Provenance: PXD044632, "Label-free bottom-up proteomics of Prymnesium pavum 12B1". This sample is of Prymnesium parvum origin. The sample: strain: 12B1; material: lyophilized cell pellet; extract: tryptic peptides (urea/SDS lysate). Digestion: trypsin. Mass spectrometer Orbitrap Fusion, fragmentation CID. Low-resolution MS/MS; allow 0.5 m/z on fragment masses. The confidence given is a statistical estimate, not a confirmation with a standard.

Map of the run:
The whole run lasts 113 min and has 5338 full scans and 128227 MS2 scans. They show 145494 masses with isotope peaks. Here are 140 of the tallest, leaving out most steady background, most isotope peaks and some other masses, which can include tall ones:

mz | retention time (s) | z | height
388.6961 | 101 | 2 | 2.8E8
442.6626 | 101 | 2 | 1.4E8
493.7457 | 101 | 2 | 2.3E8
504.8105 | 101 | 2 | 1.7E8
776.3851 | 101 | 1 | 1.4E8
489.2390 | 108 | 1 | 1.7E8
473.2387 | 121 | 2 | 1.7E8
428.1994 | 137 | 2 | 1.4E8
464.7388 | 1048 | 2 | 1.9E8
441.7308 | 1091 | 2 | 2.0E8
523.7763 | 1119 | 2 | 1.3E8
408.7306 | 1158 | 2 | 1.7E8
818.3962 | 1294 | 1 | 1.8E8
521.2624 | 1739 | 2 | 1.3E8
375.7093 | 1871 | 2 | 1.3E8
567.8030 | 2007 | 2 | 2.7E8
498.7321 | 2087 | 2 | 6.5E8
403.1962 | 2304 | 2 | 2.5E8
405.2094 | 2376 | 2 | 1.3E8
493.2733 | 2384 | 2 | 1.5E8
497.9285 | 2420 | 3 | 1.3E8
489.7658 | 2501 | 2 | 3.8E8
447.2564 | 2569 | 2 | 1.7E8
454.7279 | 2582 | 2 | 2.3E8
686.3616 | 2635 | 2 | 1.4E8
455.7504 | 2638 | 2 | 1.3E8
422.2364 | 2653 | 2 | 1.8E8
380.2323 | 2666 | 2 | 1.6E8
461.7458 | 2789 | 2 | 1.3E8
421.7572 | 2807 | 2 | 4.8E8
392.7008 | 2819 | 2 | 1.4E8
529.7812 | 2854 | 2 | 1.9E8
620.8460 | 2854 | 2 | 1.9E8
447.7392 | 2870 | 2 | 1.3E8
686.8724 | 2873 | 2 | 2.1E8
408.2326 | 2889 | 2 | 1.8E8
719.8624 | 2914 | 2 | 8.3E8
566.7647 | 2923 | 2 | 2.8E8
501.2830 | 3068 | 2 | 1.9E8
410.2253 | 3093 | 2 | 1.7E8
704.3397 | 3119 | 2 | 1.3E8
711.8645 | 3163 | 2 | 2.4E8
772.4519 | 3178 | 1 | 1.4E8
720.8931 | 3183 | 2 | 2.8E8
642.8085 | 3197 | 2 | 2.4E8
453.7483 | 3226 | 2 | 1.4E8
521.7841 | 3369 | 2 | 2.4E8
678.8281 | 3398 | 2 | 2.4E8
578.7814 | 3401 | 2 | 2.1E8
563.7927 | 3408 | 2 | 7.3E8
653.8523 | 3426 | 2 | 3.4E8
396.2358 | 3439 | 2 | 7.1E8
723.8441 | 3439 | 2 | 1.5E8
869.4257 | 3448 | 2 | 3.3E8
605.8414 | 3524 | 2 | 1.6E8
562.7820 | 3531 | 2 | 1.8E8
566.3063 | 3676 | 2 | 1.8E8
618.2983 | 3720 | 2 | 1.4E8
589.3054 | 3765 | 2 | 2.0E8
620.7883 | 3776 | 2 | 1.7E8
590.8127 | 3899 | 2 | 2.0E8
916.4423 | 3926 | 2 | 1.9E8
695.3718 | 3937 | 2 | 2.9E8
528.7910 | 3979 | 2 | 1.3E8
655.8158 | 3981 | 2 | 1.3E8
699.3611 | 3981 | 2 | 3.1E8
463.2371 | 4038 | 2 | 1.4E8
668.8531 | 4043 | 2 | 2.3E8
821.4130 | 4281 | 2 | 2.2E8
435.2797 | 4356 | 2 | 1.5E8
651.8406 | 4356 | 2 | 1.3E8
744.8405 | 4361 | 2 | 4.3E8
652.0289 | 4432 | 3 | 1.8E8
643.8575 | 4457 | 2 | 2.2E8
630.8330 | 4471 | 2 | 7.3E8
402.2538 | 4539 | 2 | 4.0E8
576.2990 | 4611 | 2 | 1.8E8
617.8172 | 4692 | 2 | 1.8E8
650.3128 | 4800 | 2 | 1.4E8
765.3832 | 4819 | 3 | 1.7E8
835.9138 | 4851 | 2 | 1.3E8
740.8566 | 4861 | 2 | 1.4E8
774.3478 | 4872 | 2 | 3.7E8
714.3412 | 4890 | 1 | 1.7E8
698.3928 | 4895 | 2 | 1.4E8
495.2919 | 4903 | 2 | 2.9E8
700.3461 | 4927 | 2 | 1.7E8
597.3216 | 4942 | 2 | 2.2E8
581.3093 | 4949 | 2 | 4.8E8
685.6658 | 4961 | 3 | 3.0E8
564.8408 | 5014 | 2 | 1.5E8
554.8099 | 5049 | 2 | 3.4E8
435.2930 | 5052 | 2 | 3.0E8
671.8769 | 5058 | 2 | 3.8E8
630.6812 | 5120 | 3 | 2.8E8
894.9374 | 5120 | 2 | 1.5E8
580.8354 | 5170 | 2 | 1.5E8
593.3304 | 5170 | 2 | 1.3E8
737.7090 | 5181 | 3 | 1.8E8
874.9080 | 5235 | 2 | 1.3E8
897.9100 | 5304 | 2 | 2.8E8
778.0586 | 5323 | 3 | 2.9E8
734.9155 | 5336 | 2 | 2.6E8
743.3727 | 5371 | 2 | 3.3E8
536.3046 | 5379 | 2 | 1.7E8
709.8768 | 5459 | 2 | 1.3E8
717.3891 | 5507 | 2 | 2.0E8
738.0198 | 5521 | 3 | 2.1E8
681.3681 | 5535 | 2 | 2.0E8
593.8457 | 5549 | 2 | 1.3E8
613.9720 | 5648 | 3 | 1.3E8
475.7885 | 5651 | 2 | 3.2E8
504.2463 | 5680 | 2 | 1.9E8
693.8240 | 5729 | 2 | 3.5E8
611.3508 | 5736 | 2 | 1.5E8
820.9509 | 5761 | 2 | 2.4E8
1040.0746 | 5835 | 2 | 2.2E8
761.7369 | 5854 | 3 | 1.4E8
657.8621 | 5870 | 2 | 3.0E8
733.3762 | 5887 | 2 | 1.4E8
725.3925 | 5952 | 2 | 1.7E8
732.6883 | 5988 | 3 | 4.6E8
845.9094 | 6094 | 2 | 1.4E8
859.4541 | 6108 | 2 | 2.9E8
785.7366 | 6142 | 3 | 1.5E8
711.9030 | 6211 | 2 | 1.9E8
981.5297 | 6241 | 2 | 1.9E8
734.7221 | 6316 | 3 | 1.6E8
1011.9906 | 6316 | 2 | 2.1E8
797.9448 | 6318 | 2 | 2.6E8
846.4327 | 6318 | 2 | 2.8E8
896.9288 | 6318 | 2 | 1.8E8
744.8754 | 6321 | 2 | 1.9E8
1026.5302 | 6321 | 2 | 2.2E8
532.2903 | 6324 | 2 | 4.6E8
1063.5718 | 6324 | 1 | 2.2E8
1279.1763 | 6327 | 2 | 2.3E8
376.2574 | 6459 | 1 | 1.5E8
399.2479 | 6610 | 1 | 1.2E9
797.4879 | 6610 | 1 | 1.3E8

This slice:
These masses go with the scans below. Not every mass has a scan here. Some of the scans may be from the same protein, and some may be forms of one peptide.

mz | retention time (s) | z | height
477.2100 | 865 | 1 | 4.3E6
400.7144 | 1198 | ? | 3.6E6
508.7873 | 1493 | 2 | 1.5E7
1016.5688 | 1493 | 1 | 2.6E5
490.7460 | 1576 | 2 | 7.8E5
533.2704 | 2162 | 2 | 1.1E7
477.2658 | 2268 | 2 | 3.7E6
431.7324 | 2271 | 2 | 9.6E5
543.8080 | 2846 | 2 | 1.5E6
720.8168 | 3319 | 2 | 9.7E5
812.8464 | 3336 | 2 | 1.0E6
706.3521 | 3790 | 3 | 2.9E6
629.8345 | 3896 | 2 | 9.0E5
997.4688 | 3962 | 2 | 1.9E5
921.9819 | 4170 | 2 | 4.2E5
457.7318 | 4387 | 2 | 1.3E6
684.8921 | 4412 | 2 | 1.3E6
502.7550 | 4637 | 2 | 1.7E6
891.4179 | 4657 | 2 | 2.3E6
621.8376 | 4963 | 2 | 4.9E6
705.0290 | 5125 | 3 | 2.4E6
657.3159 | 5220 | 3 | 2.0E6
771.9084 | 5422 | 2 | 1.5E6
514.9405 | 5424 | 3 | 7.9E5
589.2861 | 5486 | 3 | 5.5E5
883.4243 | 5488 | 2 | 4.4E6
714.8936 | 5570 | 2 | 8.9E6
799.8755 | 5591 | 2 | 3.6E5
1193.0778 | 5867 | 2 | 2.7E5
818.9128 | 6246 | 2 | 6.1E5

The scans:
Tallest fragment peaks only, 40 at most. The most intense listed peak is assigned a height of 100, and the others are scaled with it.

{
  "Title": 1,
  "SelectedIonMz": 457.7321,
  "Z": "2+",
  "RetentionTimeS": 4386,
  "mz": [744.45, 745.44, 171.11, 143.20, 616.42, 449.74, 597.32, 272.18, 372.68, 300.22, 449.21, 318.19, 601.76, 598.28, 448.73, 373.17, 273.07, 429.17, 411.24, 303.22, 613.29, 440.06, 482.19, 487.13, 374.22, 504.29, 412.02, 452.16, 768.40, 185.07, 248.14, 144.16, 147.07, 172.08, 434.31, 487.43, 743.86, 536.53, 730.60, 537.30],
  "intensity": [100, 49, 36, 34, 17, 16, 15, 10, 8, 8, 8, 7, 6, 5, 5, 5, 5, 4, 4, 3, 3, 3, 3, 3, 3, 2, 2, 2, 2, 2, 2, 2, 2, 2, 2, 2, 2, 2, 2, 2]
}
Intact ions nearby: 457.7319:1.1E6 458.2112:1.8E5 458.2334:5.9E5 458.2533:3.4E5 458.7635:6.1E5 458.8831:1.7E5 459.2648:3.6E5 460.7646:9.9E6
Best candidate: GIFDAYTK [high, 99%]
Assigned peaks: 143.20 -> a_2; 147.07 -> y_1; 171.11 -> b_2; 248.14 -> y_2; 300.22 -> b_3-H2O; 318.19 -> b_3; 372.68 -> y_6++; 411.24 -> y_3; 448.73 -> precursor-H2O++; 482.19 -> y_4; 504.29 -> b_5; 597.32 -> y_5; 598.28 -> y_5 isotope; 744.45 -> y_6; 745.44 -> y_6 isotope; 768.40 -> b_7

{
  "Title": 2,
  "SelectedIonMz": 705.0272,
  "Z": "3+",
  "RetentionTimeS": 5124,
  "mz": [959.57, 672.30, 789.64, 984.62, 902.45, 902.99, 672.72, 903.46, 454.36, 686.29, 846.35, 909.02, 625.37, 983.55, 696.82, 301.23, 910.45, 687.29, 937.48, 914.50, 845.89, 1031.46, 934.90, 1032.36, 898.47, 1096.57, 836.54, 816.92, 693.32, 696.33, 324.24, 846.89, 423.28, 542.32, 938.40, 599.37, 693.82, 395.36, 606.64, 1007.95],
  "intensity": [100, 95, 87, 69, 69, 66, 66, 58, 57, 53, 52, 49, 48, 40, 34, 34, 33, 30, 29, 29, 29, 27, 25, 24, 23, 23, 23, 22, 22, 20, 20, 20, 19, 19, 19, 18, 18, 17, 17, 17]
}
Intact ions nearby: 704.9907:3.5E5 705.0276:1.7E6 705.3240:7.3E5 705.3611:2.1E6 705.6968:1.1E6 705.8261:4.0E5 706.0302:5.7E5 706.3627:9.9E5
Best candidate: VPLLINGEFVESESSEHVK [high, 99%]
Assigned peaks: 395.36 -> a_4; 423.28 -> b_4; 599.37 -> y_5; 606.64 -> b_11++; 672.30 -> y_18+++; 686.29 -> y_6; 687.29 -> y_6 isotope; 789.64 -> y_14++; 836.54 -> b_8; 846.35 -> y_15++; 902.45 -> y_8; 934.90 -> b_17++; 983.55 -> b_9; 1007.95 -> y_18++; 1031.46 -> y_9

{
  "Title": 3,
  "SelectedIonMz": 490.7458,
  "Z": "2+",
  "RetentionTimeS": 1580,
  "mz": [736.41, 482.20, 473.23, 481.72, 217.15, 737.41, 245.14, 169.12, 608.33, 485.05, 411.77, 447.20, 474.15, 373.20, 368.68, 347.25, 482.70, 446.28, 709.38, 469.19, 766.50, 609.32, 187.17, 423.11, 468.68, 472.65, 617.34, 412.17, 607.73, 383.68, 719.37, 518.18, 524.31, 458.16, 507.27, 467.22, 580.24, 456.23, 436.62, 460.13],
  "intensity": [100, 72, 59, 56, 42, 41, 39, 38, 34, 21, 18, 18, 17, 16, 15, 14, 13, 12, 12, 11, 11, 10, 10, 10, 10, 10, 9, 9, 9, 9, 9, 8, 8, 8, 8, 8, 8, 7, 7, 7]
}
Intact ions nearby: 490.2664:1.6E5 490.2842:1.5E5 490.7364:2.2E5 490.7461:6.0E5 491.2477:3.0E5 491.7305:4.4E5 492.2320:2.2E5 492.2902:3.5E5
Best candidate: LMQTTMQK [fairly high, 90%]
Assigned peaks: 217.15 -> a_2; 245.14 -> b_2; 368.68 -> y_6++; 373.20 -> b_3; 446.28 -> a_4; 456.23 -> b_4-H2O; 481.72 -> precursor-H2O++; 507.27 -> y_4; 608.33 -> y_5; 609.32 -> y_5 isotope; 719.37 -> y_6-NH3; 736.41 -> y_6; 737.41 -> y_6 isotope

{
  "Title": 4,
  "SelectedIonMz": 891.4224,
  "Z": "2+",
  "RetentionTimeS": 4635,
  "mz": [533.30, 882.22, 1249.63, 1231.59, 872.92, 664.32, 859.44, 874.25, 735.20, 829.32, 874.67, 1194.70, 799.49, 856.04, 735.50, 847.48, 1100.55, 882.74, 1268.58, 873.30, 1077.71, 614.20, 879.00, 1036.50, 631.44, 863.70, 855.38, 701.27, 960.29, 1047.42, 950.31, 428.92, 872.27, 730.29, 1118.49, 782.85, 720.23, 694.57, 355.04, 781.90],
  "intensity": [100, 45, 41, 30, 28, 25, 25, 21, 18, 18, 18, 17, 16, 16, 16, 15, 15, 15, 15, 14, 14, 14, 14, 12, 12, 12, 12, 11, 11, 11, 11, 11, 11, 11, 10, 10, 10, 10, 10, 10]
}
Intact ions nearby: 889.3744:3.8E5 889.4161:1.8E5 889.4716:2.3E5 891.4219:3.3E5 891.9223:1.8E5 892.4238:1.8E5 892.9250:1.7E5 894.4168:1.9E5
Best candidate: LVEQEM[Oxidation]TSLAMPTMGK [fairly high, 90%]
Assigned peaks: 533.30 -> y_5; 664.32 -> y_6; 735.50 -> y_7; 829.32 -> b_7-H2O; 847.48 -> b_7; 882.22 -> precursor-H2O++; 1036.50 -> y_10; 1047.42 -> b_9; 1100.55 -> b_10-H2O; 1118.49 -> b_10; 1231.59 -> b_11-H2O; 1249.63 -> b_11

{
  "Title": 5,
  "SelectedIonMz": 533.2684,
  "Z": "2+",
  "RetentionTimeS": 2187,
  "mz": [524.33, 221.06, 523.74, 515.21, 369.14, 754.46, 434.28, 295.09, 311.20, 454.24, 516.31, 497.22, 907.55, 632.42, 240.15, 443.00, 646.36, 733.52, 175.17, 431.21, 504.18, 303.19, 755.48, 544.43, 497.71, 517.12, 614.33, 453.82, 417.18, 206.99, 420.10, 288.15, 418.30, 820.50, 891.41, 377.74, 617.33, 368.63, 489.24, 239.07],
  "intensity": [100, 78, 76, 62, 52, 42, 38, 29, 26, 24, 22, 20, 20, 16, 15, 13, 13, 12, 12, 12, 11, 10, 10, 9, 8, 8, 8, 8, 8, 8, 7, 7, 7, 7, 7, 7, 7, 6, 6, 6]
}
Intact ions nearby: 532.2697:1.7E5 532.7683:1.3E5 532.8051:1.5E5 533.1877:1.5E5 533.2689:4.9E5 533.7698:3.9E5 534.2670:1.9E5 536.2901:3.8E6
Best candidate: SASSSLVMQR [high, 99%]
Assigned peaks: 175.17 -> y_1; 303.19 -> y_2; 417.18 -> y_3-NH3; 420.10 -> b_5; 434.28 -> y_3; 454.24 -> y_8++; 515.21 -> b_6-H2O or y_4-H2O; 524.33 -> precursor-H2O++; 614.33 -> b_7-H2O; 632.42 -> b_7; 646.36 -> y_5; 733.52 -> y_6; 820.50 -> y_7; 891.41 -> b_9; 907.55 -> y_8

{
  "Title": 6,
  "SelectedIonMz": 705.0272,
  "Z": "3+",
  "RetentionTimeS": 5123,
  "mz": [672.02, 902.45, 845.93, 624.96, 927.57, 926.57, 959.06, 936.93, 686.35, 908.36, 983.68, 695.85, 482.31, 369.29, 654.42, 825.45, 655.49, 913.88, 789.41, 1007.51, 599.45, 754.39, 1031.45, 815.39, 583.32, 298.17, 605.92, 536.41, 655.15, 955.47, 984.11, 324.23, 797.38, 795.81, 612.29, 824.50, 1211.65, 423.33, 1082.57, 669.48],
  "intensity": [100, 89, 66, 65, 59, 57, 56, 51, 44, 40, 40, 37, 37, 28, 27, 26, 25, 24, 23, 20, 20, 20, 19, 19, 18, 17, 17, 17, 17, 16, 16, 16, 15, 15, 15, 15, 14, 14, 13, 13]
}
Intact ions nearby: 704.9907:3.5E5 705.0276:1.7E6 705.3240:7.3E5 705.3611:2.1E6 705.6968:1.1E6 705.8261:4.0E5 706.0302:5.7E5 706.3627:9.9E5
Same precursor as scan 2 and at about the same time. The peaks in common include that scan's y_5, y_6, y_8, y_9, y_14++, y_15++, y_18++ and y_18+++.
Best candidate: VPLLINGEFVESESSEHVK [high, 99%]
Assigned peaks: 423.33 -> b_4; 536.41 -> b_5; 599.45 -> y_5; 672.02 -> y_18+++; 686.35 -> y_6; 789.41 -> y_14++; 797.38 -> y_7-H2O; 815.39 -> y_7; 845.93 -> y_15++; 902.45 -> y_8; 959.06 -> y_17++; 984.11 -> b_18++; 1007.51 -> y_18++; 1031.45 -> y_9; 1082.57 -> b_10; 1211.65 -> b_11

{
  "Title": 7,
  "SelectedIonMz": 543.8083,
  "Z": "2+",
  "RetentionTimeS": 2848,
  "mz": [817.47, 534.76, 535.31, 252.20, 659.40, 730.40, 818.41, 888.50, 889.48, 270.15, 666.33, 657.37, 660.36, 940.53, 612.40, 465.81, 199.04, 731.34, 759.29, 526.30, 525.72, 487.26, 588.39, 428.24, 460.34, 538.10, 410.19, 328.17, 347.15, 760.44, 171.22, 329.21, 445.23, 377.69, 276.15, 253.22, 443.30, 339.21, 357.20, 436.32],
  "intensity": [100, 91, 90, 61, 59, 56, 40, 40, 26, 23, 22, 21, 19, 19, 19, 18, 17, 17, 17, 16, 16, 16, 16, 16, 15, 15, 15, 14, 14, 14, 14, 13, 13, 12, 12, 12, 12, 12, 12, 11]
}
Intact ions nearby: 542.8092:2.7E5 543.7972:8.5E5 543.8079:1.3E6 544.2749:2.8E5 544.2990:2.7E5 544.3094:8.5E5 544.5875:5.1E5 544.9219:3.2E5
Best candidate: QLEGALKEAK [low, 60%]; else LKDAEELLR [very low, 5%]
Assigned peaks (first sequence): 347.15 -> y_3; 410.19 -> b_4-H2O; 428.24 -> b_4; 534.76 -> precursor-H2O++; 588.39 -> y_5; 612.40 -> b_6; 659.40 -> y_6; 660.36 -> y_6 isotope; 940.53 -> b_9

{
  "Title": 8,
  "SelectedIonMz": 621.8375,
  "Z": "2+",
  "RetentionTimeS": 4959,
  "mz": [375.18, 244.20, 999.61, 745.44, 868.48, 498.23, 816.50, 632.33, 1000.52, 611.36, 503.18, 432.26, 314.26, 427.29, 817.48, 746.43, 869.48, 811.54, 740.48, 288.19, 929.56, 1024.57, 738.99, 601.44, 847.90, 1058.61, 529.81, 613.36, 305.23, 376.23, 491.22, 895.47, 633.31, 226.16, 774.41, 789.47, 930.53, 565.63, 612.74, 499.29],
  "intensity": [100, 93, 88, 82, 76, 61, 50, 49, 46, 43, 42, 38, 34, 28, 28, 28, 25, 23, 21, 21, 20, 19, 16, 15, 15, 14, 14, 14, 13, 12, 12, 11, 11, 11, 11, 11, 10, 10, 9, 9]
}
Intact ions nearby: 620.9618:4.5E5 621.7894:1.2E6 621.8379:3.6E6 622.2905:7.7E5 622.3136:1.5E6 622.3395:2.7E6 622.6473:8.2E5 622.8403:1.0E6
Best candidate: LAELAIEAGMPK [high, 99%]
Assigned peaks: 226.16 -> y_2-H2O; 244.20 -> y_2; 314.26 -> b_3; 375.18 -> y_3; 376.23 -> y_3 isotope; 427.29 -> b_4; 432.26 -> y_4; 498.23 -> b_5; 499.29 -> b_5 isotope; 503.18 -> y_5; 529.81 -> y_10++; 565.63 -> y_11++; 611.36 -> b_6; 612.74 -> precursor-H2O++; 632.33 -> y_6; 633.31 -> y_6 isotope; 740.48 -> b_7; 745.44 -> y_7; 746.43 -> y_7 isotope; 811.54 -> b_8; 816.50 -> y_8; 817.48 -> y_8 isotope; 868.48 -> b_9; 869.48 -> b_9 isotope; 929.56 -> y_9; 930.53 -> y_9 isotope; 999.61 -> b_10; 1000.52 -> b_10 isotope; 1058.61 -> y_10

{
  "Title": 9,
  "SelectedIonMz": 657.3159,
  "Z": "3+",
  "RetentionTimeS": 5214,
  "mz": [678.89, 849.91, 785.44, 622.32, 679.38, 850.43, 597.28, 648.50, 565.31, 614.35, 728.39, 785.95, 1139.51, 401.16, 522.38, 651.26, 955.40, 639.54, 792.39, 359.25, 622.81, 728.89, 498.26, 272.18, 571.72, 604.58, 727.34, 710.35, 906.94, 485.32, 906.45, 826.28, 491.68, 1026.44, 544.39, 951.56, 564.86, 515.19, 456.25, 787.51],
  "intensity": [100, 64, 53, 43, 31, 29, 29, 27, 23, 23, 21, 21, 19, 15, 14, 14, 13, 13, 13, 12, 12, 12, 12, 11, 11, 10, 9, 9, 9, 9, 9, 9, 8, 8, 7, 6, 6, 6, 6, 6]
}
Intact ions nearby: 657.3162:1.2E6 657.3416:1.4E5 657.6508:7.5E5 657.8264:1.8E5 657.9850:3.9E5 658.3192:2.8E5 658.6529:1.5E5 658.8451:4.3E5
Best candidate: TGLENVITC[Carbamidomethyl]RPEDFYR [high, 99%]
Assigned peaks: 272.18 -> b_3; 401.16 -> b_4; 485.32 -> y_3; 491.68 -> y_7++; 498.26 -> b_5-NH3; 515.19 -> b_5; 571.72 -> y_8++; 597.28 -> b_6-NH3; 614.35 -> b_6; 622.32 -> y_9++; 651.26 -> precursor-H2O+++; 678.89 -> y_10++; 710.35 -> b_7-NH3; 727.34 -> b_7; 728.39 -> y_11++; 785.44 -> y_12++; 826.28 -> y_6; 849.91 -> y_13++; 906.45 -> y_14++

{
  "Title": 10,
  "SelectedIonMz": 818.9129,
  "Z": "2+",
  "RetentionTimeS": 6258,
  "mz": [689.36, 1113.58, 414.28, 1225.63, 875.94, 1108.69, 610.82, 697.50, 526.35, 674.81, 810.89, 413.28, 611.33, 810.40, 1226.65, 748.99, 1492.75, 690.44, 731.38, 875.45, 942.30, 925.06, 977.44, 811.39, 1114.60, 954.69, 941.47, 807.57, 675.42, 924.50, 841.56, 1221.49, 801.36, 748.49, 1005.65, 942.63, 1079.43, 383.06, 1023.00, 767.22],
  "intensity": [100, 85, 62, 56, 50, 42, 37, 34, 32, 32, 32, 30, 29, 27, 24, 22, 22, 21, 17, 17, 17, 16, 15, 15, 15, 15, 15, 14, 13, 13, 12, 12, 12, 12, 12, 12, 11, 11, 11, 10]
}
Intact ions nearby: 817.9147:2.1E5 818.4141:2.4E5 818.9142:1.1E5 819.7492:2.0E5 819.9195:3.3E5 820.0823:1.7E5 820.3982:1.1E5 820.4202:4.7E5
Best candidate: no reliable match

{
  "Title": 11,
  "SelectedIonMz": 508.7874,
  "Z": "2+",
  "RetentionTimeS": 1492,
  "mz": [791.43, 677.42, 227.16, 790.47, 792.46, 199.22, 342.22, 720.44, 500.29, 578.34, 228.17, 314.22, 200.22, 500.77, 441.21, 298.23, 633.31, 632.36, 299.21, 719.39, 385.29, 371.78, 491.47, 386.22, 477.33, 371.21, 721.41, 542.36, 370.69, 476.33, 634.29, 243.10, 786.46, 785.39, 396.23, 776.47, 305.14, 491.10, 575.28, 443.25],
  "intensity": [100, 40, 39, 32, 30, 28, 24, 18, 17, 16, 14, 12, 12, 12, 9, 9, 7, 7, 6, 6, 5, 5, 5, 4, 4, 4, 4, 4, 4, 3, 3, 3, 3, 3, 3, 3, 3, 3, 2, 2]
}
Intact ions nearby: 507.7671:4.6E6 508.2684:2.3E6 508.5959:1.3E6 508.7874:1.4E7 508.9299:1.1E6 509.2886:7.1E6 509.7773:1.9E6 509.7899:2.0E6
Best candidate: LIASGVNSGAK [high, 99%]
Assigned peaks: 199.22 -> a_2; 227.16 -> b_2; 298.23 -> b_3; 385.29 -> b_4; 476.33 -> y_5; 500.77 -> precursor-NH3++; 575.28 -> y_6; 632.36 -> y_7; 719.39 -> y_8; 790.47 -> y_9

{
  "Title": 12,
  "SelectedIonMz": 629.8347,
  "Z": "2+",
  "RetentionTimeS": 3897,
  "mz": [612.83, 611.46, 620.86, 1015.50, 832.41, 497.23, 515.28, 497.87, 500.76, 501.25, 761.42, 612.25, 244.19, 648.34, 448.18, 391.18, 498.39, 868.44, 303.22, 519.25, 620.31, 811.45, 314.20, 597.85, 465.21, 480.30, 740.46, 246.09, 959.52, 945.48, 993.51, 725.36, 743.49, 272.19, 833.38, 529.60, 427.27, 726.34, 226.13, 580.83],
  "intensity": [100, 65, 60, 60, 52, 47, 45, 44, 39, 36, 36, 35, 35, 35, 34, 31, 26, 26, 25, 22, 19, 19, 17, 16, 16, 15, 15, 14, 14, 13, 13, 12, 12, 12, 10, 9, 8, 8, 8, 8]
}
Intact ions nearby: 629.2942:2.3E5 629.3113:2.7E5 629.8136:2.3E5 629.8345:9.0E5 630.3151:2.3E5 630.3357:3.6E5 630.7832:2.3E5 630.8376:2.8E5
Against scan 8, this peptide measures about 15.99 Da heavier. The peaks in common include scan 8's b_3, b_4, b_6, b_7, b_8, b_9 and y_2. Moved by the same mass: that scan's b_10 to 1015.50, y_3 to 391.18, y_4 to 448.18, y_5 to 519.25, y_6 to 648.34.
Best candidate: LAELAIEAGM[Oxidation]PK [high, 99%]
Assigned peaks: 226.13 -> y_2-H2O; 244.19 -> y_2; 314.20 -> b_3; 391.18 -> y_3; 427.27 -> b_4; 448.18 -> y_4; 480.30 -> b_5-H2O; 501.25 -> y_5-H2O; 519.25 -> y_5; 611.46 -> b_6; 620.86 -> precursor-H2O++; 648.34 -> y_6; 740.46 -> b_7; 761.42 -> y_7; 811.45 -> b_8; 832.41 -> y_8; 833.38 -> y_8 isotope; 868.44 -> b_9; 945.48 -> y_9; 1015.50 -> b_10

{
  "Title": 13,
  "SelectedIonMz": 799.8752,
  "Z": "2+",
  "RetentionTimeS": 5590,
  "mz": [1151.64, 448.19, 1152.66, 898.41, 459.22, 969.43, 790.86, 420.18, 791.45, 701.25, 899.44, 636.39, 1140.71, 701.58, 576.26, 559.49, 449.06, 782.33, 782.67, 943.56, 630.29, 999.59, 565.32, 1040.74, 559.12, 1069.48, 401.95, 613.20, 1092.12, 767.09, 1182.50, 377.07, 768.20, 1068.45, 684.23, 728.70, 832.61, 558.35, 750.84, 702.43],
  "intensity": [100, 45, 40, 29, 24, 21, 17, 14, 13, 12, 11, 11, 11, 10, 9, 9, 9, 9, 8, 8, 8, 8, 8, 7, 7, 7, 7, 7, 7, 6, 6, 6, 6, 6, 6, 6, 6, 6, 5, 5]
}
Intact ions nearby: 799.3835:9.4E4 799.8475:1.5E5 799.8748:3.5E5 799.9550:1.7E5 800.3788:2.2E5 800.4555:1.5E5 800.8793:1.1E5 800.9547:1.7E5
Best candidate: GGDFAPGVTFDSVMAK [fairly high, 90%]
Assigned peaks: 377.07 -> b_4; 420.18 -> a_5; 448.19 -> b_5 or y_4; 576.26 -> y_11++; 701.25 -> b_8; 790.86 -> precursor-H2O++; 898.41 -> y_8; 899.44 -> y_8 isotope; 1151.64 -> y_11; 1152.66 -> y_11 isotope

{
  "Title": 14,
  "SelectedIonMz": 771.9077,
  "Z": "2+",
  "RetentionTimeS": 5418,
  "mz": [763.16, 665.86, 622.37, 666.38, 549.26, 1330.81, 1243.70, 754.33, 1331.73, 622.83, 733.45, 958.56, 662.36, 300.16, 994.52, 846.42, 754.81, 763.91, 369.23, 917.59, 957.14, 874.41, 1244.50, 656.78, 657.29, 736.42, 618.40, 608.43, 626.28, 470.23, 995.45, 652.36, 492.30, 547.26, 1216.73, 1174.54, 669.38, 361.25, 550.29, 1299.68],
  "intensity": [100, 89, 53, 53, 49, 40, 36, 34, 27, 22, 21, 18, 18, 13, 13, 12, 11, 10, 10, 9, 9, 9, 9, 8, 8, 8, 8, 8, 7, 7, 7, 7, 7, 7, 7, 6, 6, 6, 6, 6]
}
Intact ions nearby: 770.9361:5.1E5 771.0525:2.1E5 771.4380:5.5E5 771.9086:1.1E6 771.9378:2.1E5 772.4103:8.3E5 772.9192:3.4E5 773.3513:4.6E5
Best candidate: LVSPNDALAIGMVDK [high, 99%]
Assigned peaks: 300.16 -> b_3; 361.25 -> y_3; 369.23 -> a_4; 492.30 -> y_4; 549.26 -> y_5; 550.29 -> y_5 isotope; 608.43 -> b_6-H2O; 622.37 -> y_12++; 626.28 -> b_6; 656.78 -> y_13-H2O++; 662.36 -> y_6; 665.86 -> y_13++; 669.38 -> a_7; 733.45 -> y_7; 763.16 -> precursor-H2O++; 846.42 -> y_8; 917.59 -> y_9; 994.52 -> b_10; 995.45 -> b_10 isotope; 1243.70 -> y_12; 1244.50 -> y_12 isotope; 1330.81 -> y_13; 1331.73 -> y_13 isotope

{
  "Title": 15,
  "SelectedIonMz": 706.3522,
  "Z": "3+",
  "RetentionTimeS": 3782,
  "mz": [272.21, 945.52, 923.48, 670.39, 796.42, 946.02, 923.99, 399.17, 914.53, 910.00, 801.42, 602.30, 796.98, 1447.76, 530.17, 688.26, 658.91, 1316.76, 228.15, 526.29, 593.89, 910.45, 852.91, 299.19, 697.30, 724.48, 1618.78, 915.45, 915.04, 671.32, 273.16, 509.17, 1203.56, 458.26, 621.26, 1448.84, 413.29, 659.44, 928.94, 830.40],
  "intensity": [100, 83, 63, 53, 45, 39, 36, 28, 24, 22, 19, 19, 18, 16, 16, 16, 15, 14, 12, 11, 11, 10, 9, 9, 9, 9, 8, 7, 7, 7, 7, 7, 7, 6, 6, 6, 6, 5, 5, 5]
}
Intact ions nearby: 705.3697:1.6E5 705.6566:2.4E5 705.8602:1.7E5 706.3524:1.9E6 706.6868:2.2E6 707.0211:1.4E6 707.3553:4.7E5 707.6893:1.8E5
Best candidate: VQANLGAQNHAVIMPDADPR [fairly high, 90%]
Assigned peaks: 228.15 -> b_2; 272.21 -> y_2; 299.19 -> b_3; 413.29 -> b_4; 458.26 -> y_4; 526.29 -> b_5; 602.30 -> b_12++ or y_11-H2O++; 658.91 -> b_13++; 670.39 -> y_6; 671.32 -> y_6 isotope; 724.48 -> b_14++; 796.42 -> y_15++; 801.42 -> y_7; 830.40 -> b_16++; 852.91 -> y_16++; 910.00 -> y_17++; 914.53 -> y_8; 923.48 -> b_18++; 945.52 -> y_18++; 1316.76 -> b_13; 1447.76 -> b_14; 1448.84 -> b_14 isotope

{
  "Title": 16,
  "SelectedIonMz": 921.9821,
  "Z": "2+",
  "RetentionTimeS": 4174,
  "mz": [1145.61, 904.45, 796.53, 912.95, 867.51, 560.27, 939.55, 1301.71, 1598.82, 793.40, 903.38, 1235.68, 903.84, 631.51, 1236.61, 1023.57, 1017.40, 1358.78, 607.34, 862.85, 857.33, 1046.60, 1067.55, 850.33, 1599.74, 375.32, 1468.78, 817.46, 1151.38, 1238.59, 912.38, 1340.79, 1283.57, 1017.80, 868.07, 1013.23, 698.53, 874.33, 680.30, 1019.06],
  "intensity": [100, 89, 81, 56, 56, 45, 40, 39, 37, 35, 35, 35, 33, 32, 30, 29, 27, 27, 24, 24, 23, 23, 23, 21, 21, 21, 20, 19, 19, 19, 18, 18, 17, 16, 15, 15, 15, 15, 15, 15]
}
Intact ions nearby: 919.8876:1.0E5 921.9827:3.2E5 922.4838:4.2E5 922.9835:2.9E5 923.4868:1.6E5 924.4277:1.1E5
Best candidate: VLGGSAGGVQLSDAAGQTVR [high, 99%]
Assigned peaks: 375.32 -> y_3; 560.27 -> y_5; 631.51 -> y_6; 680.30 -> b_9-H2O; 698.53 -> b_9; 817.46 -> y_8; 904.45 -> y_9; 912.95 -> precursor-H2O++; 939.55 -> b_11; 1017.40 -> y_10; 1145.61 -> y_11; 1283.57 -> b_15; 1301.71 -> y_13; 1340.79 -> b_16; 1358.78 -> y_14; 1468.78 -> b_17

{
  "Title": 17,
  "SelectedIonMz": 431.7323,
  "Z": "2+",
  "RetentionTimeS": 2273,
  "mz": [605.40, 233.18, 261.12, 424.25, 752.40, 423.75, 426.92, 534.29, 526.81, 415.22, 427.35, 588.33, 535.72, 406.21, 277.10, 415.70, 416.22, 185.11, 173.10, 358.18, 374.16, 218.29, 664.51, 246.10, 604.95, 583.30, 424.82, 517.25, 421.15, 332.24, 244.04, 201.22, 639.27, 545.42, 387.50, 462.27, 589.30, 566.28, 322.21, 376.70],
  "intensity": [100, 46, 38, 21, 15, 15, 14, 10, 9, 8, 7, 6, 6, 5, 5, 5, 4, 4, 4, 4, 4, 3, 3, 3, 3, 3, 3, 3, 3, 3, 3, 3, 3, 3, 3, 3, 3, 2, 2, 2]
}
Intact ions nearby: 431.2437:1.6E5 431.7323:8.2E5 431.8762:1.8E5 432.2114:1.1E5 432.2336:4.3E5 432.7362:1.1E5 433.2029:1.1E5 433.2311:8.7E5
Best candidate: not identified

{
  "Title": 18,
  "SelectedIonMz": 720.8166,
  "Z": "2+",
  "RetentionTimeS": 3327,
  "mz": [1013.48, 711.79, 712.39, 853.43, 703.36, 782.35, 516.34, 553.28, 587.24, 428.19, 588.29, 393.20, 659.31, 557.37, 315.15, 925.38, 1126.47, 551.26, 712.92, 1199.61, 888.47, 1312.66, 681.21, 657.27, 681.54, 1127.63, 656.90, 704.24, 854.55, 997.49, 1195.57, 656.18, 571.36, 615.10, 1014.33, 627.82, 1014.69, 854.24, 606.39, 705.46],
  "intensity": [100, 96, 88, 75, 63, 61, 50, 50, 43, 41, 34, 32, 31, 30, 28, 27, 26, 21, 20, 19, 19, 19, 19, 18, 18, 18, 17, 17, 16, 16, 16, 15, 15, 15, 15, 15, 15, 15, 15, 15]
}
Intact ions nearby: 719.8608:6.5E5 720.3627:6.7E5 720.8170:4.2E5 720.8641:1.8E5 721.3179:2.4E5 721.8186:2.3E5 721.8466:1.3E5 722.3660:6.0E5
Best candidate: GEQLC[Carbamidomethyl]ATQC[Carbamidomethyl]FAR [high, 99%]
Assigned peaks: 315.15 -> b_3; 393.20 -> y_3; 428.19 -> b_4; 553.28 -> y_4; 571.36 -> b_5-NH3; 627.82 -> y_10++; 659.31 -> b_6; 681.21 -> y_5; 711.79 -> precursor-H2O++; 782.35 -> y_6; 853.43 -> y_7; 854.24 -> y_7 isotope; 888.47 -> b_8; 1013.48 -> y_8; 1014.33 -> y_8 isotope; 1126.47 -> y_9; 1127.63 -> y_9 isotope; 1195.57 -> b_10

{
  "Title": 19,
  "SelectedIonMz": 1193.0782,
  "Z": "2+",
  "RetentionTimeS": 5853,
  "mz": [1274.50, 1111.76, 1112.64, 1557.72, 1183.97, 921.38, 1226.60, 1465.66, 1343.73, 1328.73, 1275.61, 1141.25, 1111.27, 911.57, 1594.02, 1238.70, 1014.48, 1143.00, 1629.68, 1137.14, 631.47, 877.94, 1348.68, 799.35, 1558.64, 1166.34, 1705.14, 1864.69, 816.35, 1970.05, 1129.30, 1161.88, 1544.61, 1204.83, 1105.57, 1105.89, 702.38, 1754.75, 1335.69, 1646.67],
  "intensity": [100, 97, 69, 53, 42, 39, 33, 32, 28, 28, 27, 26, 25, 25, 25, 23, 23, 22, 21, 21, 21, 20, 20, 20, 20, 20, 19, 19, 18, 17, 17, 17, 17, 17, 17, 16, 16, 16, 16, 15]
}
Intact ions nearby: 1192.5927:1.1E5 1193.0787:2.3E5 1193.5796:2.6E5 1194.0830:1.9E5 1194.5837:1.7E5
Best candidate: IPFYGSYTETDPAQIAAEGVQK [fairly high, 90%]
Assigned peaks: 631.47 -> y_6; 702.38 -> y_7; 1014.48 -> y_10; 1111.76 -> y_11; 1112.64 -> y_11 isotope; 1183.97 -> precursor-H2O++; 1226.60 -> y_12; 1274.50 -> b_11; 1275.61 -> b_11 isotope; 1557.72 -> y_15; 1558.64 -> y_15 isotope; 1754.75 -> b_16

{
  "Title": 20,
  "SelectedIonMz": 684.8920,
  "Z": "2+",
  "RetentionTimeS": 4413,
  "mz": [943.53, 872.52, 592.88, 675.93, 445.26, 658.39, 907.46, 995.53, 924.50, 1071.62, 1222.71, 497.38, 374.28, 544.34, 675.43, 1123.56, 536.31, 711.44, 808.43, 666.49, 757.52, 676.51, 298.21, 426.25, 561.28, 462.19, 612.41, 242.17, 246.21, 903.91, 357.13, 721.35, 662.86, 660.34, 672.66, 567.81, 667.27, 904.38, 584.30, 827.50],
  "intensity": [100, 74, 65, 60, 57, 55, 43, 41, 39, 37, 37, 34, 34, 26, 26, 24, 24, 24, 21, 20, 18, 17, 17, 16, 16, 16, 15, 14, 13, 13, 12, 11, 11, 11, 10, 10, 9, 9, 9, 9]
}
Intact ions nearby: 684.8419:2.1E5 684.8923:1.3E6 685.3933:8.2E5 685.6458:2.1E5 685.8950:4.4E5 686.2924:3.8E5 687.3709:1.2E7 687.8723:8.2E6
Best candidate: ALLQADVNVAQVK [high, 99%]
Assigned peaks: 246.21 -> y_2; 298.21 -> b_3; 357.13 -> y_3-NH3; 374.28 -> y_3; 426.25 -> b_4; 445.26 -> y_4; 497.38 -> b_5; 536.31 -> y_10++; 544.34 -> y_5; 592.88 -> y_11++; 612.41 -> b_6; 658.39 -> y_6; 675.93 -> precursor-H2O++; 711.44 -> b_7; 757.52 -> y_7; 808.43 -> b_8-NH3; 872.52 -> y_8; 907.46 -> b_9-NH3; 924.50 -> b_9; 943.53 -> y_9; 995.53 -> b_10; 1071.62 -> y_10; 1123.56 -> b_11; 1222.71 -> b_12

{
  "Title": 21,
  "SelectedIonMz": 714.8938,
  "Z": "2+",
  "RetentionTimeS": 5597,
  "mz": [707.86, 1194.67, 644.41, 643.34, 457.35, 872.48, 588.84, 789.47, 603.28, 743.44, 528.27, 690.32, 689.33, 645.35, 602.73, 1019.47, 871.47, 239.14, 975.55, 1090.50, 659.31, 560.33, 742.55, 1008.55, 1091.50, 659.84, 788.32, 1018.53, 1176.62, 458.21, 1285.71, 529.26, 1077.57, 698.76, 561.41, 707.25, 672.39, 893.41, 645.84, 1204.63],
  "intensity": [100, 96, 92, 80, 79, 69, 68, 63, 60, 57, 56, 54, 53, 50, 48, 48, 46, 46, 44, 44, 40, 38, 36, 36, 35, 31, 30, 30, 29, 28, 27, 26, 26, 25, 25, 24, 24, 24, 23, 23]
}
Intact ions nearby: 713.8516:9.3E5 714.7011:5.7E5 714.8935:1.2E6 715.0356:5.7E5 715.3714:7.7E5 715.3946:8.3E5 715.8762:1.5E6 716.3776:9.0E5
Best candidate: not identified

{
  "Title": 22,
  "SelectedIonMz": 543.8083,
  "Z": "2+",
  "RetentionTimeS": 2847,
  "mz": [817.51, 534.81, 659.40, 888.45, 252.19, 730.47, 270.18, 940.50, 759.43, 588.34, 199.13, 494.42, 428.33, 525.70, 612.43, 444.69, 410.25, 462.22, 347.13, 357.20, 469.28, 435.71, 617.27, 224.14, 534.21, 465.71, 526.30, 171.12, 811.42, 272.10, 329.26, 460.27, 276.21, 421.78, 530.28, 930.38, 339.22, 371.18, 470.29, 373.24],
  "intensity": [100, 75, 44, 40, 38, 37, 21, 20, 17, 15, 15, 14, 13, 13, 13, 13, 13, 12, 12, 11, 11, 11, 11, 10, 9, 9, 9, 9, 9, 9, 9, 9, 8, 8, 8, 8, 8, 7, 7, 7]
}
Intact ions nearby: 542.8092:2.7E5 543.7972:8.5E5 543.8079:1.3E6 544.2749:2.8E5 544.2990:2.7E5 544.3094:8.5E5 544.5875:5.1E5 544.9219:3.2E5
Best candidate: QLEGALKEAK [fairly high, 85%]
Assigned peaks: 224.14 -> b_2-H2O; 329.26 -> y_3-H2O; 347.13 -> y_3; 371.18 -> b_3; 410.25 -> b_4-H2O; 428.33 -> b_4; 534.81 -> precursor-H2O++; 588.34 -> y_5; 612.43 -> b_6; 659.40 -> y_6; 940.50 -> b_9

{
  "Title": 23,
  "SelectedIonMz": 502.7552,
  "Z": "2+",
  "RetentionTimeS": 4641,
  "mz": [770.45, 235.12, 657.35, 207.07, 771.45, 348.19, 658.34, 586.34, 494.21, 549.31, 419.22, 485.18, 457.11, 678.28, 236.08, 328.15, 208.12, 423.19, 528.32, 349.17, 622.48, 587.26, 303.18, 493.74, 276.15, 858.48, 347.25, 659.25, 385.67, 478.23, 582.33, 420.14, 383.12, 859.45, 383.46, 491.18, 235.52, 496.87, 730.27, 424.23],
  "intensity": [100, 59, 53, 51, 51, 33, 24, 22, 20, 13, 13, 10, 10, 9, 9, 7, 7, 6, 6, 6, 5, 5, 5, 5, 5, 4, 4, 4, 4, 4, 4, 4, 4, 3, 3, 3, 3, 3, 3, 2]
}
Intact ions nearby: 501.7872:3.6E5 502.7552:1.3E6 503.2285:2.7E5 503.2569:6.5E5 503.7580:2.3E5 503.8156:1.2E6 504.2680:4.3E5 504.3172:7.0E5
Best candidate: AYLAYFEK [high, 99%]
Assigned peaks: 207.07 -> a_2; 235.12 -> b_2; 276.15 -> y_2; 348.19 -> b_3; 385.67 -> y_6++; 419.22 -> b_4; 420.14 -> b_4 isotope; 423.19 -> y_3; 424.23 -> y_3 isotope; 493.74 -> precursor-H2O++; 582.33 -> b_5; 586.34 -> y_4; 587.26 -> y_4 isotope; 657.35 -> y_5; 658.34 -> y_5 isotope; 770.45 -> y_6; 771.45 -> y_6 isotope; 858.48 -> b_7

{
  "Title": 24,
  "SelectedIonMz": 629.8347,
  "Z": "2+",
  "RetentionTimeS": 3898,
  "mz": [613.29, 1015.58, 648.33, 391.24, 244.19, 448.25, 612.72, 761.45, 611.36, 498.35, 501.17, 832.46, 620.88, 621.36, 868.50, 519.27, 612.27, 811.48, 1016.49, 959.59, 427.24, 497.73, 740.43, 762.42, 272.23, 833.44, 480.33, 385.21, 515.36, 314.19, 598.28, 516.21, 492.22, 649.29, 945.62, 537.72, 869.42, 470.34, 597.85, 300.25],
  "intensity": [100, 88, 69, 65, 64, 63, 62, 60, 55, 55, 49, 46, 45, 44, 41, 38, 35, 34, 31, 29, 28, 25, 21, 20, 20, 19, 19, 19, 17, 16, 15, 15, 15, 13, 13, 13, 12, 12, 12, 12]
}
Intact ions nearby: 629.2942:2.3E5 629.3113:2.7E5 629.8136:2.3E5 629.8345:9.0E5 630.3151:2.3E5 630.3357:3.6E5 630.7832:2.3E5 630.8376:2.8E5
Same precursor as scan 12 and at about the same time. Recurring here: scan 12's y_2, y_3, y_4, y_5, y_6, y_7, y_8 and y_9.
Best candidate: LAELAIEAGM[Oxidation]PK [high, 99%]
Assigned peaks: 244.19 -> y_2; 314.19 -> b_3; 391.24 -> y_3; 427.24 -> b_4; 448.25 -> y_4; 470.34 -> a_5; 480.33 -> b_5-H2O; 498.35 -> b_5; 519.27 -> y_5; 537.72 -> y_10++; 611.36 -> b_6; 620.88 -> precursor-H2O++; 648.33 -> y_6; 649.29 -> y_6 isotope; 740.43 -> b_7; 761.45 -> y_7; 762.42 -> y_7 isotope; 811.48 -> b_8; 832.46 -> y_8; 833.44 -> y_8 isotope; 868.50 -> b_9; 869.42 -> b_9 isotope; 945.62 -> y_9; 1015.58 -> b_10; 1016.49 -> b_10 isotope

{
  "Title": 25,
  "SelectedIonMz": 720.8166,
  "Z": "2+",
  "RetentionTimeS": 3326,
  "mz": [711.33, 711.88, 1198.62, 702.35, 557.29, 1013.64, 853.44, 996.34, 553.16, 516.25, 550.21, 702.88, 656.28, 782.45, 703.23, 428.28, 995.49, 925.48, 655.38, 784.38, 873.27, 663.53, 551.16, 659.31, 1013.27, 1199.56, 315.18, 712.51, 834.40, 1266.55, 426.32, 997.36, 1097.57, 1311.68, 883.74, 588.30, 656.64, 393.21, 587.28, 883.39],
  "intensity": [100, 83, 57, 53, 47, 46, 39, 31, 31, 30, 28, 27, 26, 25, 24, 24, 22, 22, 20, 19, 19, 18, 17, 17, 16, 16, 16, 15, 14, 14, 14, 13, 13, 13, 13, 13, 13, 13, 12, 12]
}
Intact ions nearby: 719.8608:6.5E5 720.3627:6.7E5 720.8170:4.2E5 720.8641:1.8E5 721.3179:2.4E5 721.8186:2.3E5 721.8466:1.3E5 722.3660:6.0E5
The same precursor as scan 18 and at about the same time. Shared peaks include that scan's b_3, b_4, b_6, y_3, y_4, y_6, y_7 and y_8.
Best candidate: GEQLC[Carbamidomethyl]ATQC[Carbamidomethyl]FAR [high, 99%]
Assigned peaks: 315.18 -> b_3; 393.21 -> y_3; 428.28 -> b_4; 553.16 -> y_4; 588.30 -> b_5; 659.31 -> b_6; 711.33 -> precursor-H2O++; 782.45 -> y_6; 853.44 -> y_7; 995.49 -> y_8-H2O; 1013.64 -> y_8; 1266.55 -> b_11

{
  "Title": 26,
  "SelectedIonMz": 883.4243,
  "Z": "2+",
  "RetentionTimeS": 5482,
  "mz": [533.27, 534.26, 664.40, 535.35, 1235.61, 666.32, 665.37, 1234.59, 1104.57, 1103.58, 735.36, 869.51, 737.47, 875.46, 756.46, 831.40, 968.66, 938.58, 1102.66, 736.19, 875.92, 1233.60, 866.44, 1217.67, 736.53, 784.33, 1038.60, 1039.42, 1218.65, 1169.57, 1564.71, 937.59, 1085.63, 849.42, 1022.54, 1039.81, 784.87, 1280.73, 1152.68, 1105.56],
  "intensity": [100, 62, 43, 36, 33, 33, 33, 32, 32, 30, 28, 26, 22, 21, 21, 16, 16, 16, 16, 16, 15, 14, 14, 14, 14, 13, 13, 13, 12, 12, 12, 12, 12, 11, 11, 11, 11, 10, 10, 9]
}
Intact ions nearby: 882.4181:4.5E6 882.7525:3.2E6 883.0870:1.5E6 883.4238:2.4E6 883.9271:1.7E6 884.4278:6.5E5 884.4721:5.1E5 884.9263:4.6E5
Relative to scan 4, this peptide measures about 16.00 Da lighter. Shared peaks include that scan's y_5, y_6 and y_7. Shifted by that mass: that scan's b_7 to 831.40, b_10 to 1102.66, b_11 to 1233.60.
Best candidate: LVEQEMTSLAMPTMGK [fairly high, 90%]
Assigned peaks: 533.27 -> y_5; 664.40 -> y_6; 735.36 -> y_7; 736.19 -> y_7 isotope; 831.40 -> b_7; 1102.66 -> b_10; 1233.60 -> b_11

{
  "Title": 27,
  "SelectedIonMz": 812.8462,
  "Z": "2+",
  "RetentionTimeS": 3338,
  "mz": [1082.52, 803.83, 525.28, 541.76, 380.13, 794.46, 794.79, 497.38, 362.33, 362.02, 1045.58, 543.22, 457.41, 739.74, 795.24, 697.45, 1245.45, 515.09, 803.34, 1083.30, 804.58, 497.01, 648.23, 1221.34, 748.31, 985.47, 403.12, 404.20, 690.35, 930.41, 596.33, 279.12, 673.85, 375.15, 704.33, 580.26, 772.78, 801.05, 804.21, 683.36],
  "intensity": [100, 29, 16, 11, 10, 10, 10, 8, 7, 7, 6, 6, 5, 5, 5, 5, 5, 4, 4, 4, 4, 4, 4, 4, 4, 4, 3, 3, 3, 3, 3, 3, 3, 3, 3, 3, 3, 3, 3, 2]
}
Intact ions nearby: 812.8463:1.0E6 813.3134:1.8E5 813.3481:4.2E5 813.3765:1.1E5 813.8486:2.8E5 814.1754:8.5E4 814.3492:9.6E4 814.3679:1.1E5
Best candidate: YDTYPC[Carbamidomethyl]QTNTFSK [high, 99%]
Assigned peaks: 279.12 -> b_2; 380.13 -> b_3; 525.28 -> b_4-H2O; 541.76 -> y_9++; 543.22 -> b_4; 596.33 -> y_5; 673.85 -> y_11++; 697.45 -> y_6; 803.83 -> precursor-H2O++; 985.47 -> y_8; 1082.52 -> y_9

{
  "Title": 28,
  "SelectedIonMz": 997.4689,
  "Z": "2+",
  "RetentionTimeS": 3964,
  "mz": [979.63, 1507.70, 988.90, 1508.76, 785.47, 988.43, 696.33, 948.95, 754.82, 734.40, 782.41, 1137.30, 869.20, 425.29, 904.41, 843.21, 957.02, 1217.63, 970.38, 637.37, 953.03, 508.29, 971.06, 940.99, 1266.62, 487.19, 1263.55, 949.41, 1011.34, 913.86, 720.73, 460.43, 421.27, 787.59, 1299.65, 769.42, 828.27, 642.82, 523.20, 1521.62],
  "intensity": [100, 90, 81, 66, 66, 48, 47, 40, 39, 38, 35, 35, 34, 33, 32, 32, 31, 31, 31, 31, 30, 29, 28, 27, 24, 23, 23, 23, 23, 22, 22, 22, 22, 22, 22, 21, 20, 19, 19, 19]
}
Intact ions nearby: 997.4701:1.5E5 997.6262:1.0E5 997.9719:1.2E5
Best candidate: SVAGATPGSEQDVVEYTQR [medium, 75%]
Assigned peaks: 487.19 -> b_6; 696.33 -> y_5; 754.82 -> y_13++; 869.20 -> y_16++; 904.41 -> y_17++; 988.90 -> precursor-H2O++; 1137.30 -> y_9; 1266.62 -> y_10; 1507.70 -> y_13; 1508.76 -> y_13 isotope

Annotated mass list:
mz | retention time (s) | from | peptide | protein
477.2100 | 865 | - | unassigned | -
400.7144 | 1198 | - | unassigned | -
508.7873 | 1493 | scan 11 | LIASGVNSGAK | methylmalonate-semialdehyde dehydrogenase (CoA acylating) (A0AB34J4L3)
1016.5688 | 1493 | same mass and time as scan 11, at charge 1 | LIASGVNSGAK | methylmalonate-semialdehyde dehydrogenase (CoA acylating) (A0AB34J4L3)
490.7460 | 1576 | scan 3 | LMQTTMQK | Signal recognition particle 54 kDa protein (A0AB34JYV0)
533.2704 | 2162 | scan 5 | SASSSLVMQR | Enoyl-CoA delta isomerase 1, mitochondrial (A0AB34IVJ4)
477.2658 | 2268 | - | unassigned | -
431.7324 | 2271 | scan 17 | unassigned | -
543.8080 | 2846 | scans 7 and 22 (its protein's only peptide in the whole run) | QLEGALKEAK | Cilia- and flagella-associated protein 157 (A0AB34JTL9) (rests on one peptide)
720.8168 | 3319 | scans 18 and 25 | GEQLC[Carbamidomethyl]ATQC[Carbamidomethyl]FAR | VDE lipocalin domain-containing protein (A0AB34J7T9)
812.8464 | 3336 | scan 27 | YDTYPC[Carbamidomethyl]QTNTFSK | VDE lipocalin domain-containing protein (A0AB34J7T9)
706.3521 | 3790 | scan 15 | VQANLGAQNHAVIMPDADPR | methylmalonate-semialdehyde dehydrogenase (CoA acylating) (A0AB34J4L3)
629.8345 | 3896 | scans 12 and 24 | LAELAIEAGM[Oxidation]PK | methylmalonate-semialdehyde dehydrogenase (CoA acylating) (A0AB34J4L3)
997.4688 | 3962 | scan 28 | SVAGATPGSEQDVVEYTQR (uncertain) | Protein HIRA (A0AB34KCG3), if the peptide is right
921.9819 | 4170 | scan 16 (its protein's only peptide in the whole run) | VLGGSAGGVQLSDAAGQTVR | Amine oxidase (A0AB34KCT6) (rests on one peptide)
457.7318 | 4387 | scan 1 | GIFDAYTK | SSD domain-containing protein (A0AB34IXM0)
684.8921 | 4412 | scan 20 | ALLQADVNVAQVK | Signal recognition particle 54 kDa protein (A0AB34JYV0)
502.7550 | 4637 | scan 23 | AYLAYFEK | SSD domain-containing protein (A0AB34IXM0)
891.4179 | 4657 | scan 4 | LVEQEM[Oxidation]TSLAMPTMGK | methylmalonate-semialdehyde dehydrogenase (CoA acylating) (A0AB34J4L3)
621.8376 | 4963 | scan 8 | LAELAIEAGMPK | methylmalonate-semialdehyde dehydrogenase (CoA acylating) (A0AB34J4L3)
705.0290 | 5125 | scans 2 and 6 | VPLLINGEFVESESSEHVK | methylmalonate-semialdehyde dehydrogenase (CoA acylating) (A0AB34J4L3)
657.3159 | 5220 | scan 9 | TGLENVITC[Carbamidomethyl]RPEDFYR | SSD domain-containing protein (A0AB34IXM0)
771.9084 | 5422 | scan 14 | LVSPNDALAIGMVDK | Enoyl-CoA delta isomerase 1, mitochondrial (A0AB34IVJ4)
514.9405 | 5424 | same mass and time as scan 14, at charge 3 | LVSPNDALAIGMVDK | Enoyl-CoA delta isomerase 1, mitochondrial (A0AB34IVJ4)
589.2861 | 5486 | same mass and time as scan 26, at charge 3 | LVEQEMTSLAMPTMGK | methylmalonate-semialdehyde dehydrogenase (CoA acylating) (A0AB34J4L3)
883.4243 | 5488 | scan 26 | LVEQEMTSLAMPTMGK | methylmalonate-semialdehyde dehydrogenase (CoA acylating) (A0AB34J4L3)
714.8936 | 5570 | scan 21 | unassigned | -
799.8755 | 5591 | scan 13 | GGDFAPGVTFDSVMAK | Poly [ADP-ribose] polymerase (A0AB34JJ01)
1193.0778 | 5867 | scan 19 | IPFYGSYTETDPAQIAAEGVQK | Signal recognition particle 54 kDa protein (A0AB34JYV0)
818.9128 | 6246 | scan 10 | unassigned | -

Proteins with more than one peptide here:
- Scans 1, 9 and 23: 3 peptides of SSD domain-containing protein (AB1Y20_007682, A0AB34IXM0). These scans cover residues 677-684, 1161-1168 and 1236-1251 of its 1558 residues.
- Scans 2, 4, 6, 8, 11, 12, 15, 24 and 26: 5 peptides of methylmalonate-semialdehyde dehydrogenase (CoA acylating) (AB1Y20_006034, A0AB34J4L3). These scans cover residues 39-57, 220-231, 279-298, 369-379 and 517-532 of its 532 residues.
- Scans 3, 19 and 20: 3 peptides of Signal recognition particle 54 kDa protein (AB1Y20_014836, A0AB34JYV0). These scans cover residues 38-50, 157-178 and 419-426 of its 499 residues.
- Scans 5 and 14: 2 peptides of Enoyl-CoA delta isomerase 1, mitochondrial (AB1Y20_008013, A0AB34IVJ4). These scans cover residues 23-32 and 191-205 of its 283 residues.
- Scans 18, 25 and 27: 2 peptides of VDE lipocalin domain-containing protein (AB1Y20_002003, A0AB34J7T9). These scans cover residues 125-136 and 197-209 of its 382 residues.